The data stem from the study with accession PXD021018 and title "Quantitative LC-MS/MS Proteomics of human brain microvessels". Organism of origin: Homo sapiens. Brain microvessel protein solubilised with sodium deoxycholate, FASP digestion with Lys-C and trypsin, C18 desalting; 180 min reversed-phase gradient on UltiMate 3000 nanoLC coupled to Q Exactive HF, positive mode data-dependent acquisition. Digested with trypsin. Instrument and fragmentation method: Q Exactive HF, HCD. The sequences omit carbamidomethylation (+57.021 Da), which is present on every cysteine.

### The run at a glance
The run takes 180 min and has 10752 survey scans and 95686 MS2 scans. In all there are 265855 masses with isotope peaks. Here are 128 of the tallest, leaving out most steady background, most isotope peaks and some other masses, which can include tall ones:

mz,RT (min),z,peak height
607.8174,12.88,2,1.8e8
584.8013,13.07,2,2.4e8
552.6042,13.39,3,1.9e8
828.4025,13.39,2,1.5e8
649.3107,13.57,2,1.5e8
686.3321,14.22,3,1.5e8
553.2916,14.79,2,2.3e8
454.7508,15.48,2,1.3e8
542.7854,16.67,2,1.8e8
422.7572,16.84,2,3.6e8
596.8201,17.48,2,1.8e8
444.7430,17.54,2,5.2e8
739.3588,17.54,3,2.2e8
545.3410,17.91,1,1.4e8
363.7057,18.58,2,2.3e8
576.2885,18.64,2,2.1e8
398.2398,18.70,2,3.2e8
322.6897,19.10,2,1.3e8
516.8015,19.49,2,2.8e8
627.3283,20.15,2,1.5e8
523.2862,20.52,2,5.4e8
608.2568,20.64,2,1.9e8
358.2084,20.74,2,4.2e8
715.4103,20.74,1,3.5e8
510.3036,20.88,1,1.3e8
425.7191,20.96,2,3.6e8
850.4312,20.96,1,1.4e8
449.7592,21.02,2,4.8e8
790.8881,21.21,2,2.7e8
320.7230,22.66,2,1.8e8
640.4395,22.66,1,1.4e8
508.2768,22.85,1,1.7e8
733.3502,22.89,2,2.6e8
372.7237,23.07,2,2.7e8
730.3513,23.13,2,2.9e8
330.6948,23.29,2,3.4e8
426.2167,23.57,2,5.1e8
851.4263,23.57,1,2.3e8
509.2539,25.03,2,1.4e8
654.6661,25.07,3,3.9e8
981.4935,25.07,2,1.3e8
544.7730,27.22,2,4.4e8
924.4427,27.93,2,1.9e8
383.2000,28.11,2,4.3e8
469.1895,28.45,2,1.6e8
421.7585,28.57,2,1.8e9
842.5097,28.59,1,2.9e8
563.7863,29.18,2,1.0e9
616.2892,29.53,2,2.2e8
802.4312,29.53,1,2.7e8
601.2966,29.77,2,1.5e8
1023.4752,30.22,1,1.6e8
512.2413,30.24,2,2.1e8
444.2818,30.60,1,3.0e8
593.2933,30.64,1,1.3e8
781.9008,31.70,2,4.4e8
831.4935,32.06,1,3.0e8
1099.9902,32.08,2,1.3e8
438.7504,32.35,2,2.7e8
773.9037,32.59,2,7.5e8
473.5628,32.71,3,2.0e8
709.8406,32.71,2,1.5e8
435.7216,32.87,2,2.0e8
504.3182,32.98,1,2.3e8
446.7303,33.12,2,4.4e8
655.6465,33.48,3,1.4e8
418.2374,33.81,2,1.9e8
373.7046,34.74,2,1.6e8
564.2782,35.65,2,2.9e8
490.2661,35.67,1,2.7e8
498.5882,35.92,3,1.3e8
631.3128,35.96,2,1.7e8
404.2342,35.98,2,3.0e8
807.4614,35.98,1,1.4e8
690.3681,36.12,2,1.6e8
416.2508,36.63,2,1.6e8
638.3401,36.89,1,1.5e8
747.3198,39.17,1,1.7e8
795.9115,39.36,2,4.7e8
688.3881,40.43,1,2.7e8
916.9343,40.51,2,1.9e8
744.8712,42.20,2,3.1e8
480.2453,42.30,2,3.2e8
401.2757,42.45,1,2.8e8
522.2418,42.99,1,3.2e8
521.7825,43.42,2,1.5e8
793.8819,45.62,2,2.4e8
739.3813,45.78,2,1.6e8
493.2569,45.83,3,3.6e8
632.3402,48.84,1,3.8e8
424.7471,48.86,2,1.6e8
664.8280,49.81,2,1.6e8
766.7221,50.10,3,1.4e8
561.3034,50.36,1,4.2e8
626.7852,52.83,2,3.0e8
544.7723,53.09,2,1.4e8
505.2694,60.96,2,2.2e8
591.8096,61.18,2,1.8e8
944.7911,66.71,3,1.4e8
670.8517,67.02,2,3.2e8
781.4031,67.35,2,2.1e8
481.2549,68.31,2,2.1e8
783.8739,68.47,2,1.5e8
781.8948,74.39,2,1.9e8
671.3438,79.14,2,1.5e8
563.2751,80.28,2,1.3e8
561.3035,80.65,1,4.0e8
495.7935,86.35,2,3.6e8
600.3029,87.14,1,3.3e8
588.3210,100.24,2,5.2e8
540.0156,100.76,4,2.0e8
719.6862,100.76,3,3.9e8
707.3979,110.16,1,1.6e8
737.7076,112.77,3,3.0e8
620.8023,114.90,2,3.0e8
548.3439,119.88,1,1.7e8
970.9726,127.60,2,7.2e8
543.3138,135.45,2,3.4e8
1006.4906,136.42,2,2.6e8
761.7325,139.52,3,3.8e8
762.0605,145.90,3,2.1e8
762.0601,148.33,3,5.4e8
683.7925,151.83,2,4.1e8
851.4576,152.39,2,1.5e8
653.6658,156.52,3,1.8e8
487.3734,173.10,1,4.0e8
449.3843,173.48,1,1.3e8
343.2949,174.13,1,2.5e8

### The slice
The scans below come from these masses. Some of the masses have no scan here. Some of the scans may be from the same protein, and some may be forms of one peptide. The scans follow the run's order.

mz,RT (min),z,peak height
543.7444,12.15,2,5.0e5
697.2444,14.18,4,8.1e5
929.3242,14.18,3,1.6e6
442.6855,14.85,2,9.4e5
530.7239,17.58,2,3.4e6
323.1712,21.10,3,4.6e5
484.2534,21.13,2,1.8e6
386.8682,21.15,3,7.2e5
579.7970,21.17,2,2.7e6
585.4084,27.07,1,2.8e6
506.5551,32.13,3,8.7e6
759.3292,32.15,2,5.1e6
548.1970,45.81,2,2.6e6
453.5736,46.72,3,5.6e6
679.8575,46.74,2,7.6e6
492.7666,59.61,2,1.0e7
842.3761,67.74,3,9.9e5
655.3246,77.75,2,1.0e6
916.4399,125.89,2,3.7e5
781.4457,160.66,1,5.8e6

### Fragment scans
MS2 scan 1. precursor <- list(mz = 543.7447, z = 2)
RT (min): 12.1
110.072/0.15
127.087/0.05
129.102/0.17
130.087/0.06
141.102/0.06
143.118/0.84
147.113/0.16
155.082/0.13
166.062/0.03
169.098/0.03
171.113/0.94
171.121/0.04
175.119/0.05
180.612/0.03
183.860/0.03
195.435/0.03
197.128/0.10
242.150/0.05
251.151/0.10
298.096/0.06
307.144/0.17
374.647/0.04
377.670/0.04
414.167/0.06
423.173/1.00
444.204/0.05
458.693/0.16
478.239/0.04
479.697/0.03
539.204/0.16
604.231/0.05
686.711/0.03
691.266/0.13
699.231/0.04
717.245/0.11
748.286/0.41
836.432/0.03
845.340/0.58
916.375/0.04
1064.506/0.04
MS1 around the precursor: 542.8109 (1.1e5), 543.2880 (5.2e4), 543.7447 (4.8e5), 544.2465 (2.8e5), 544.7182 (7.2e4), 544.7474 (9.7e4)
Interpretation: GLAPGSCHCK
Posterior probability: 99%
From: Laminin subunit alpha-2 (LAMA2, P24043)
Labelled peaks:
immonium H: 110.07
PG-CO internal: 127.09
y1-H2O: 129.10
y1-NH3: 130.09
AP-CO internal: 141.10
a2: 143.12
y1: 147.11
PG internal: 155.08
AP internal: 169.10
b2: 171.11
b3: 242.15
CH internal: 298.10
y2: 307.14
y6 2+: 374.65
y7-H2O 2+: 414.17
y7 2+: 423.17
y3: 444.20
y8 2+: 458.69
PGSCH internal: 539.20
y4: 604.23
y5: 691.27
PGSCHC internal: 699.23
y6: 748.29
y7: 845.34
y8: 916.38

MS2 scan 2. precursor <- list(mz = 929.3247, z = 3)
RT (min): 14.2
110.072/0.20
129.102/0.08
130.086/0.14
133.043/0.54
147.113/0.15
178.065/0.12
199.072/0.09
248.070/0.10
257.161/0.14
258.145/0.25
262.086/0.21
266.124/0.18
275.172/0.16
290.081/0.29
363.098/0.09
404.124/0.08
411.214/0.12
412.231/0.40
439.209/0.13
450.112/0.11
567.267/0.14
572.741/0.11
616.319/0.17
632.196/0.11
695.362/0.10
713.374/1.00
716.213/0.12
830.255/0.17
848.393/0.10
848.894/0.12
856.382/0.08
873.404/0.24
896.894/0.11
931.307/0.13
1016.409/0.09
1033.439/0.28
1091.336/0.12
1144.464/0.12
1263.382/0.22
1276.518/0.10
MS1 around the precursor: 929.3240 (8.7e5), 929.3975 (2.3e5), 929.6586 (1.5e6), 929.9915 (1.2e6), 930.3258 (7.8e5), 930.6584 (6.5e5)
Interpretation: CECEHNTCGDSCDQCCPGFHQK
Posterior probability: 99%
From: Laminin subunit alpha-2 (LAMA2, P24043)
Labelled peaks:
immonium H: 110.07
y1-H2O: 129.10
y1-NH3: 130.09
a1: 133.04
y1: 147.11
SC internal: 248.07
y2-H2O: 257.16
y2-NH3: 258.15
a2: 262.09
HQ internal: 266.12
y2: 275.17
b2: 290.08
DSC internal: 363.10
CDQ internal: 404.12
y3: 412.23
PGFH internal: 439.21
b3: 450.11
PGFHQ internal: 567.27
y9-NH3 2+: 572.74
y5: 616.32
b10 2+: 632.20
y6: 713.37
b5: 716.21
b6: 830.26
y7-NH3: 856.38
y7: 873.40
b7: 931.31
y8-NH3: 1016.41
y8: 1033.44
b8: 1091.34
y9-NH3: 1144.46
b10: 1263.38
y10: 1276.52

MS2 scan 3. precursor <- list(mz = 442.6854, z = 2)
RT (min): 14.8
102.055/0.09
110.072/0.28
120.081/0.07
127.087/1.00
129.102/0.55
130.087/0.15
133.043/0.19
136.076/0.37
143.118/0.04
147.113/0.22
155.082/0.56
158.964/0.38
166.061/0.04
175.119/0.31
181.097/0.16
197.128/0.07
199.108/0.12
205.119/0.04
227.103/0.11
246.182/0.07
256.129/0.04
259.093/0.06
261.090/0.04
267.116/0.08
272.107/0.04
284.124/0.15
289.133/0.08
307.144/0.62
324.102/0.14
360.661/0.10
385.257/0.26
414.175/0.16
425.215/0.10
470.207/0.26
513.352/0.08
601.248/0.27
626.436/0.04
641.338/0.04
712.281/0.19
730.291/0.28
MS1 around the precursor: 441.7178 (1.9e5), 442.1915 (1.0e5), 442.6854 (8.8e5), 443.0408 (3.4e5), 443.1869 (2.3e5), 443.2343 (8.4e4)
Interpretation: GPEMYCK
Posterior probability: 99%
From: Laminin subunit alpha-2 (LAMA2, P24043)
Labelled peaks:
immonium E: 102.06
a2: 127.09
y1-H2O: 129.10
y1-NH3: 130.09
immonium C(cam): 133.04
immonium Y: 136.08
y1: 147.11
b2: 155.08
PE-CO internal: 199.11
PE internal: 227.10
a3: 256.13
EM internal: 261.09
b3: 284.12
y2-H2O: 289.13
y2: 307.14
YC internal: 324.10
y6 2+: 414.18
y3: 470.21
y4: 601.25
y5-H2O: 712.28
y5: 730.29

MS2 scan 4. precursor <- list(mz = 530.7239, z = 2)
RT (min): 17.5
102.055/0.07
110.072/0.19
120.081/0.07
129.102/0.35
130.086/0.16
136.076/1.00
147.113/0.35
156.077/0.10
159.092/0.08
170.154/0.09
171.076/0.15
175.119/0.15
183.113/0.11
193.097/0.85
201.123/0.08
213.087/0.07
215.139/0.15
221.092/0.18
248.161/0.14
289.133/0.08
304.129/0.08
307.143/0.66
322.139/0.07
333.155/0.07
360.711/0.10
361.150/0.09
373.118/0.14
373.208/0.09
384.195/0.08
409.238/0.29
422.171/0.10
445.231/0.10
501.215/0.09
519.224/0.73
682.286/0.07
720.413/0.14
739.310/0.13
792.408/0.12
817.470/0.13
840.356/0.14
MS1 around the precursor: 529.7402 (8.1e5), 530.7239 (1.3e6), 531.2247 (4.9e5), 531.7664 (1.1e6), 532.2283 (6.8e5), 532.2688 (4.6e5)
Interpretation: GYTGYPDCK
Posterior probability: 99%
From: Laminin subunit alpha-2 (LAMA2, P24043)
Labelled peaks:
y1-H2O: 129.10
y1-NH3: 130.09
immonium Y: 136.08
y1: 147.11
a2: 193.10
PD internal: 213.09
b2: 221.09
y2-H2O: 289.13
b3-H2O: 304.13
y2: 307.14
b3: 322.14
b4-H2O: 361.15
PDC internal: 373.12
y3: 422.17
y4-H2O: 501.22
y4: 519.22
y5: 682.29
y6: 739.31
y7: 840.36

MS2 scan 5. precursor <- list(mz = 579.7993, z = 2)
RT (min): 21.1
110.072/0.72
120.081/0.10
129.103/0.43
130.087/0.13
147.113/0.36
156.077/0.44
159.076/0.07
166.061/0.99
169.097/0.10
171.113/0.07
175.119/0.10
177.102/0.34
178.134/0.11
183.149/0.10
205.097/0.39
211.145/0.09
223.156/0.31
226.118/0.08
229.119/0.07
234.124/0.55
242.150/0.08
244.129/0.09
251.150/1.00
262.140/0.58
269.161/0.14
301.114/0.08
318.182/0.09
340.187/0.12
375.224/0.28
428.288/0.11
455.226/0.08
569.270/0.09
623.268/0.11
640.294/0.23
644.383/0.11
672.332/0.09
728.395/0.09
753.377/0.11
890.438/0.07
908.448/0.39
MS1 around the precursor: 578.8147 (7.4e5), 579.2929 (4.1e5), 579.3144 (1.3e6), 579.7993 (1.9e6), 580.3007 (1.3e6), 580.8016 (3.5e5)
Interpretation: IHPLENGEIH
Posterior probability: 99%
From: Laminin subunit alpha-2 (LAMA2, P24043)
Labelled peaks:
immonium H: 110.07
y1: 156.08
a2: 223.16
b2: 251.15
y2: 269.16
ENG internal: 301.11
PLE internal: 340.19
y4: 455.23
y5: 569.27
PLENGE internal: 640.29
b8: 890.44
y8: 908.45

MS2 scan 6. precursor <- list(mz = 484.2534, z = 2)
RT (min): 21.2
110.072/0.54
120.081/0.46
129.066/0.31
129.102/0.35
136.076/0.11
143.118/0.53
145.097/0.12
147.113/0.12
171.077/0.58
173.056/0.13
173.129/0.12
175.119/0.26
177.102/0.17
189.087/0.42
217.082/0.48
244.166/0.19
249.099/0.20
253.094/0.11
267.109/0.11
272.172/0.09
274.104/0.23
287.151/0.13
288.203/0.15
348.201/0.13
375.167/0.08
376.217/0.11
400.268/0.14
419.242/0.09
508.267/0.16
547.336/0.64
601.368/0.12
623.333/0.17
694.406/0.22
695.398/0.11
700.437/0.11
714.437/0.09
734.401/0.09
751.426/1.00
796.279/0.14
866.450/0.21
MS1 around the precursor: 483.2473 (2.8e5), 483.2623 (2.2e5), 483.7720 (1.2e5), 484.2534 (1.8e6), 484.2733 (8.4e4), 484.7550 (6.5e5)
Interpretation: TDGFFRPK
Posterior probability: 99%
From: Laminin subunit alpha-2 (LAMA2, P24043)
Labelled peaks:
immonium F: 120.08
y1-H2O: 129.10
y1: 147.11
DG internal: 173.06
a2: 189.09
b2: 217.08
y2: 244.17
b3: 274.10
y6 2+: 376.22
y3: 400.27
GFFR internal: 508.27
y4: 547.34
y5: 694.41
y6-NH3: 734.40
y6: 751.43
y7: 866.45

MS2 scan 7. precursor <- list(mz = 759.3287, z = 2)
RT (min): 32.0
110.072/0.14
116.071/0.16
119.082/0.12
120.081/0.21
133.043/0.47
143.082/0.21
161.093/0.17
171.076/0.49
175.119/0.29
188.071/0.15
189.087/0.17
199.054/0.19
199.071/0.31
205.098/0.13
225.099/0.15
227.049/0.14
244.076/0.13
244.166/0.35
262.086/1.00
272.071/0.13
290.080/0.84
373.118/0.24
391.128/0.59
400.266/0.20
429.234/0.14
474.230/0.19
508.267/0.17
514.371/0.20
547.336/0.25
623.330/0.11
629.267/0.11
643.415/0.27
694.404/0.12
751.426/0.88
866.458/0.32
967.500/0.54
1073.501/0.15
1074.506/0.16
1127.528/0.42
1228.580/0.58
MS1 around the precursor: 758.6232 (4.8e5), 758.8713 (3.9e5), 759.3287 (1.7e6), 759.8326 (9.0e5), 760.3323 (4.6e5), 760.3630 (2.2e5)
Against scan 6, this peptide measures about 550.15 Da heavier. Recurring here: scan 6's y2, y3, y4, y5, y6 and y7.
Interpretation: CETCTDGFFRPK
Posterior probability: 99%
From: Laminin subunit alpha-2 (LAMA2, P24043)
Labelled peaks:
immonium F: 120.08
a1: 133.04
GF internal: 205.10
y2: 244.17
a2: 262.09
b2-H2O: 272.07
b2: 290.08
b3-H2O: 373.12
b3: 391.13
y3: 400.27
GFFR internal: 508.27
y4: 547.34
y5: 694.40
y6: 751.43
y7: 866.46
y8: 967.50
y9: 1127.53
y10: 1228.58

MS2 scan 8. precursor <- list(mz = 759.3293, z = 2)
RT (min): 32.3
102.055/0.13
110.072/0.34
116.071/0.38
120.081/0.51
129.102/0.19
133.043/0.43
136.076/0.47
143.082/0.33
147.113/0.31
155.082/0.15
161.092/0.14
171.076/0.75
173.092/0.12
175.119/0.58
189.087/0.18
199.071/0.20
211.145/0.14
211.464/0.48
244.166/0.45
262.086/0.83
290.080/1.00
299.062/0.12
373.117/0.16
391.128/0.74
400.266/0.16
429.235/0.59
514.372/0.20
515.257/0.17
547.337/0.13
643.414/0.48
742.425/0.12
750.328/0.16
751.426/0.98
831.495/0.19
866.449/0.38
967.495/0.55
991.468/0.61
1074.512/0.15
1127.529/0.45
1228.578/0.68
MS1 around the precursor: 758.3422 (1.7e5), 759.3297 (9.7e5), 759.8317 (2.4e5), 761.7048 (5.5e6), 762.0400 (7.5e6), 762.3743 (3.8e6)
Same precursor as scan 7 and at about the same time. The peaks in common include scan 7's y2, y3, y4, y6, y7, y8, y9 and y10.
Interpretation: CETCTDGFFRPK
Posterior probability: 99%
From: Laminin subunit alpha-2 (LAMA2, P24043)
Labelled peaks:
immonium E: 102.06
immonium F: 120.08
y1-H2O: 129.10
a1: 133.04
y1: 147.11
y2: 244.17
a2: 262.09
b2: 290.08
b3-H2O: 373.12
b3: 391.13
y3: 400.27
y4: 547.34
parent-H2O 2+: 750.33
y6: 751.43
y7: 866.45
y8: 967.50
y9: 1127.53
y10: 1228.58

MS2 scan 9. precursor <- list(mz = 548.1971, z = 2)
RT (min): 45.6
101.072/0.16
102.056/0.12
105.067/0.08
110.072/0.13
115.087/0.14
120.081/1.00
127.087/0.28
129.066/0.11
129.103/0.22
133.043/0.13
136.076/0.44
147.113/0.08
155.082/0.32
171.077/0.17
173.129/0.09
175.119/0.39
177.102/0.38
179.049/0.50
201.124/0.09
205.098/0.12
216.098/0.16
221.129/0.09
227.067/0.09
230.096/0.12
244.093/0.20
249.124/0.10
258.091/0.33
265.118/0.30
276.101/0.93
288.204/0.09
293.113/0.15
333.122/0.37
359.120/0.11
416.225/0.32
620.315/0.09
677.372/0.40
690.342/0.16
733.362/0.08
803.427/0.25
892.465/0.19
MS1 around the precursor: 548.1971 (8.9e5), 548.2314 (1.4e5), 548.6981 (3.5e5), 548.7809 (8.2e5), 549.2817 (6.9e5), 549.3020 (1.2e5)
Interpretation: NEDPCFGPC
Posterior probability: 99%
From: Laminin subunit alpha-2 (LAMA2, P24043)
Labelled peaks:
immonium E: 102.06
immonium F: 120.08
immonium C(cam): 133.04
y1: 179.05
a2: 216.10
b2-NH3: 227.07
b2: 244.09
y2-H2O: 258.09
y2: 276.10
y3: 333.12
b3: 359.12

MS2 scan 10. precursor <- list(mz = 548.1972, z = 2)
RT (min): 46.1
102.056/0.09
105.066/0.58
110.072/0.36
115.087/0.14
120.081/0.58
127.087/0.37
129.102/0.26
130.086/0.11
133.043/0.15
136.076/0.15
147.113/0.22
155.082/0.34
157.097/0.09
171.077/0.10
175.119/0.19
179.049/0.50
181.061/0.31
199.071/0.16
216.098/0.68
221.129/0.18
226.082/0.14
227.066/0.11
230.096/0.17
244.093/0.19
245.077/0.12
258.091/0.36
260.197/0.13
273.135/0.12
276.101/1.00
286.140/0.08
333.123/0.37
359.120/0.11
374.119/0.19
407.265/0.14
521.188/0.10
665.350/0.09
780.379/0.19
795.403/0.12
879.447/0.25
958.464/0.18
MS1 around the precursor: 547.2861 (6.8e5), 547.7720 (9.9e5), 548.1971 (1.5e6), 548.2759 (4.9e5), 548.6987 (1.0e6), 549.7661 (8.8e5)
Same precursor as scan 9. Recurring here: that scan's b2, b3, y1, y2 and y3.
Interpretation: NEDPCFGPC
Posterior probability: 99%
From: Laminin subunit alpha-2 (LAMA2, P24043)
Labelled peaks:
immonium E: 102.06
immonium F: 120.08
immonium C(cam): 133.04
y1: 179.05
a2: 216.10
b2-H2O: 226.08
b2-NH3: 227.07
b2: 244.09
y2-H2O: 258.09
y2: 276.10
y3: 333.12
b3: 359.12

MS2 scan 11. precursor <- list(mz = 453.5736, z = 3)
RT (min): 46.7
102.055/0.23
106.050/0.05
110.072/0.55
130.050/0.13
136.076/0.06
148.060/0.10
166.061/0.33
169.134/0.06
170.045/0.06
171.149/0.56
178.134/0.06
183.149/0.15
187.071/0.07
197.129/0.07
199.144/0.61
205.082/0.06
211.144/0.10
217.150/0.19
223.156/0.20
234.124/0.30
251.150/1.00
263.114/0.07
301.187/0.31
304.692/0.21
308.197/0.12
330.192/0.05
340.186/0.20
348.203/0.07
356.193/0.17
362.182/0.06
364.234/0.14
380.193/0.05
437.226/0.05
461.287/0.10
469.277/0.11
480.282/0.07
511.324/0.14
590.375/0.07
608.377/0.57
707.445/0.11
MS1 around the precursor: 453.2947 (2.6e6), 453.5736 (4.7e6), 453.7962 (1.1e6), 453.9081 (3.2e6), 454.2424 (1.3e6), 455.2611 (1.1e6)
Compared with scan 5, this peptide measures about 200.11 Da heavier. Shared peaks include scan 5's b2. Shifted by that mass: scan 5's y1 to 356.19 (y3 here), y2 to 469.28 (y4 here).
Interpretation: IHPLENGEIHIS
Posterior probability: 99%
From: Laminin subunit alpha-2 (LAMA2, P24043)
Labelled peaks:
immonium E: 102.06
y1: 106.05
immonium H: 110.07
a2: 223.16
b2: 251.15
b3-H2O: 330.19
PLE internal: 340.19
b3: 348.20
y3: 356.19
EIH-H2O internal: 362.18
IHI internal: 364.23
EIH internal: 380.19
b4: 461.29
y4: 469.28

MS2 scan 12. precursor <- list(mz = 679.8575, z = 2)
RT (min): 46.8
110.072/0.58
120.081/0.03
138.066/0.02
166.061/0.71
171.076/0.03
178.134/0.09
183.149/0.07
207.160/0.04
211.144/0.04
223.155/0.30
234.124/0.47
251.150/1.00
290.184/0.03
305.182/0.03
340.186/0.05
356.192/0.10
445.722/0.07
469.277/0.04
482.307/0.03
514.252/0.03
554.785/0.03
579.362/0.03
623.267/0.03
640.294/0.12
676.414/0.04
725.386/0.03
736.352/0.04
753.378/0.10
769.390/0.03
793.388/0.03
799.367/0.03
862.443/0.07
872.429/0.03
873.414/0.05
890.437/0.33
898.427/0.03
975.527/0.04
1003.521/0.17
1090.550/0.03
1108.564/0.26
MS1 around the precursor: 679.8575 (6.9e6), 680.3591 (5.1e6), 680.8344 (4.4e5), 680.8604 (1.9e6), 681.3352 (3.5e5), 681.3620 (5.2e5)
Same neutral mass as scan 11, in a different charge state and at about the same time. Shared peaks include that scan's b2, y3 and y4.
Interpretation: IHPLENGEIHIS
Posterior probability: 80%
From: Laminin subunit alpha-2 (LAMA2, P24043), if the peptide is right
Labelled peaks:
immonium H: 110.07
PL-CO internal: 183.15
PL internal: 211.14
a2: 223.16
b2: 251.15
PLE internal: 340.19
y3: 356.19
b8 2+: 445.72
y4: 469.28
y10 2+: 554.79
PLENGE internal: 640.29
y7: 769.39
a8: 862.44
b8-H2O: 872.43
b8-NH3: 873.41
b8: 890.44
y8: 898.43
a9: 975.53
b9: 1003.52
y10-H2O: 1090.55
y10: 1108.56

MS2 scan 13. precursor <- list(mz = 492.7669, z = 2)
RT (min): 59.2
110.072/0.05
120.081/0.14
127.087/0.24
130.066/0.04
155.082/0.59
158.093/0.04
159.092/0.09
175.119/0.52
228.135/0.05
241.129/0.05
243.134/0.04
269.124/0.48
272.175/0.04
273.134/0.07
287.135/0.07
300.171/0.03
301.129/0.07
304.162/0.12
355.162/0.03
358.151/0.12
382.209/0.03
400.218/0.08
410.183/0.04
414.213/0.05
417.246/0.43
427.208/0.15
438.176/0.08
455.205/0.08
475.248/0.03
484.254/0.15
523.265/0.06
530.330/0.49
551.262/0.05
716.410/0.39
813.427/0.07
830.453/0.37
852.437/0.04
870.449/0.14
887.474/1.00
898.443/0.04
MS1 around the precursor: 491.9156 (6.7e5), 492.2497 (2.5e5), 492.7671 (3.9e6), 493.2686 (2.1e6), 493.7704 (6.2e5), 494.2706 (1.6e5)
Interpretation: PGNWILER
Posterior probability: 99%
From: Laminin subunit alpha-2 (LAMA2, P24043) (or a close relative)
Labelled peaks:
a2: 127.09
b2: 155.08
y1-NH3: 158.09
immonium W: 159.09
y1: 175.12
a3: 241.13
LE internal: 243.13
b3: 269.12
WI-CO internal: 272.18
NW-CO internal: 273.13
y2-NH3: 287.14
WI internal: 300.17
NW internal: 301.13
y2: 304.16
GNW internal: 358.15
y3-NH3: 400.22
NWI internal: 414.21
y3: 417.25
a4: 427.21
b4-NH3: 438.18
b4: 455.21
parent-NH3 2+: 484.25
y4: 530.33
b5-NH3: 551.26
y5: 716.41
y6-NH3: 813.43
y6: 830.45
y7-NH3: 870.45
y7: 887.47

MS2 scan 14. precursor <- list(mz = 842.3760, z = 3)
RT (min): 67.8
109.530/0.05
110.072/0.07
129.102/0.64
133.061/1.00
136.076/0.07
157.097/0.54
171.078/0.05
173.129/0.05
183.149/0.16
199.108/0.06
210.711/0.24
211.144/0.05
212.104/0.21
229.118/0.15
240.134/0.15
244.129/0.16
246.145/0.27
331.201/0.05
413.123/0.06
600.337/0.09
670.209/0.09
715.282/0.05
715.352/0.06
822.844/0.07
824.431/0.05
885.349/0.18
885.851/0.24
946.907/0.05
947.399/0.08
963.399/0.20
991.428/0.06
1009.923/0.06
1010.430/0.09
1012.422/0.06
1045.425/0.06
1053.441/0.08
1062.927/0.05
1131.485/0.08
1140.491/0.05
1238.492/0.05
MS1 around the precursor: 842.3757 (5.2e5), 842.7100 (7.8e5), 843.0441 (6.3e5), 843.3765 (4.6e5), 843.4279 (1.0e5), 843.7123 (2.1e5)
Interpretation: GVSPNYPRPCQPCHCDPIGSLN
Posterior probability: 90%
From: Laminin subunit alpha-2 (LAMA2, P24043)
Labelled peaks:
immonium H: 110.07
a2: 129.10
y1: 133.06
immonium Y: 136.08
b2: 157.10
PI-CO internal: 183.15
PI internal: 211.14
PN internal: 212.10
y2-NH3: 229.12
b3: 244.13
y2: 246.15
HCD internal: 413.12
y6: 600.34
PCHCD internal: 670.21
b16 2+: 963.40
b20-H2O 2+: 1131.49
b20 2+: 1140.49

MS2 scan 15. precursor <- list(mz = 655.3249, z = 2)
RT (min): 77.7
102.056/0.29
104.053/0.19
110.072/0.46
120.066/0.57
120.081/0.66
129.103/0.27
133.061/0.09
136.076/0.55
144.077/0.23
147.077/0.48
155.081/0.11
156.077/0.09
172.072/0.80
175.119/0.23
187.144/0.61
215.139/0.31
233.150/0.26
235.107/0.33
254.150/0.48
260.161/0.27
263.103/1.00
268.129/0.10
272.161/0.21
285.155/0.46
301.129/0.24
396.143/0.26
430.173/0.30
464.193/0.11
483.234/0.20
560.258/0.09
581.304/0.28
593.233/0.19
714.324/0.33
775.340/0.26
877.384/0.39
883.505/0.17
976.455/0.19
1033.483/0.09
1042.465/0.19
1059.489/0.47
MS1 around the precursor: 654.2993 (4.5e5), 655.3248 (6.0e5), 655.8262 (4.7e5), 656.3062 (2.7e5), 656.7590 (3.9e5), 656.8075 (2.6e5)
Interpretation: NGIEYHYVTIT
Posterior probability: 99%
From: Laminin subunit alpha-2 (LAMA2, P24043)
Labelled peaks:
y1-H2O: 102.06
immonium H: 110.07
y1: 120.07
immonium Y: 136.08
a2: 144.08
b2: 172.07
y2-H2O: 215.14
y2: 233.15
b3-NH3: 268.13
b3: 285.16
YH internal: 301.13
EYH internal: 430.17
YHY internal: 464.19
EYHY internal: 593.23
b6: 714.32
b7: 877.38
b8: 976.46
b9-H2O: 1059.49

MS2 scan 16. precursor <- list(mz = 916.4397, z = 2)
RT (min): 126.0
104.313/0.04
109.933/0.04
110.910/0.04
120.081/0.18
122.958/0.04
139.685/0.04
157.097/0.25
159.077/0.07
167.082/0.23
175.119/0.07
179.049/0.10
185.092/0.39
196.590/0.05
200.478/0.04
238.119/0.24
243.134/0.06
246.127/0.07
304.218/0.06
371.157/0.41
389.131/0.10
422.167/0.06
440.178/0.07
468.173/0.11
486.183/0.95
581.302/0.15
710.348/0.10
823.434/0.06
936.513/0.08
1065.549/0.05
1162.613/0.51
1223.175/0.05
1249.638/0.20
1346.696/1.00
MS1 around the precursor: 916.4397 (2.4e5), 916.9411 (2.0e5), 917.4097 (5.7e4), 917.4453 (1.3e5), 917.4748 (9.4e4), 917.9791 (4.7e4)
Interpretation: PSADDPSPELLEFTSAR
Posterior probability: 99%
From: Laminin subunit alpha-2 (LAMA2, P24043)
Labelled peaks:
immonium F: 120.08
a2: 157.10
SA internal: 159.08
b2-H2O: 167.08
y1: 175.12
b2: 185.09
b3-H2O: 238.12
EL internal: 243.13
b4: 371.16
SADD internal: 389.13
b5-H2O: 468.17
b5: 486.18
y5: 581.30
y6: 710.35
y7: 823.43
y8: 936.51
y9: 1065.55
y10: 1162.61
y11: 1249.64
y12: 1346.70

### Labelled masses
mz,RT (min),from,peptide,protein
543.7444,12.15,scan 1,GLAPGSCHCK,LAMA2
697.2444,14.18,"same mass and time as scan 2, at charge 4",CECEHNTCGDSCDQCCPGFHQK,LAMA2
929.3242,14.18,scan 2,CECEHNTCGDSCDQCCPGFHQK,LAMA2
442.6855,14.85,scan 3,GPEMYCK,LAMA2
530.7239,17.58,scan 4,GYTGYPDCK,LAMA2
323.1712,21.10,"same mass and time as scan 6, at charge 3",TDGFFRPK,LAMA2
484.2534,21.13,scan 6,TDGFFRPK,LAMA2
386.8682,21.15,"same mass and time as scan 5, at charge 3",IHPLENGEIH,LAMA2
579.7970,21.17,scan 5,IHPLENGEIH,LAMA2
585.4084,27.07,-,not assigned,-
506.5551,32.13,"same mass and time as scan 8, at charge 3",CETCTDGFFRPK,LAMA2
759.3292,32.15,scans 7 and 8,CETCTDGFFRPK,LAMA2
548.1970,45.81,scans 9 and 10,NEDPCFGPC,LAMA2
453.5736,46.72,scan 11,IHPLENGEIHIS,LAMA2
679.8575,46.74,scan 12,IHPLENGEIHIS (uncertain),"LAMA2, if the peptide is right"
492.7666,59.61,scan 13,PGNWILER,LAMA2 (or a close relative)
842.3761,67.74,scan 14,GVSPNYPRPCQPCHCDPIGSLN,LAMA2
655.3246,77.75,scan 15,NGIEYHYVTIT,LAMA2
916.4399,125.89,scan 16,PSADDPSPELLEFTSAR,LAMA2
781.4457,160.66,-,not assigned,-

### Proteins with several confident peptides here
- Scans 1, 2, 3, 4, 5, 6, 7, 8, 9, 10, 11, 13, 14, 15 and 16: 13 peptides of Laminin subunit alpha-2 (LAMA2, P24043). These scans cover residues 62-68, 117-127, 149-156, 206-217, 223-239, 307-328, 390-423, 436-445, 459-467 and 478-486 of its 3122 residues. 1 of the peptides could also come from a close relative. Scan 12 may belong here too.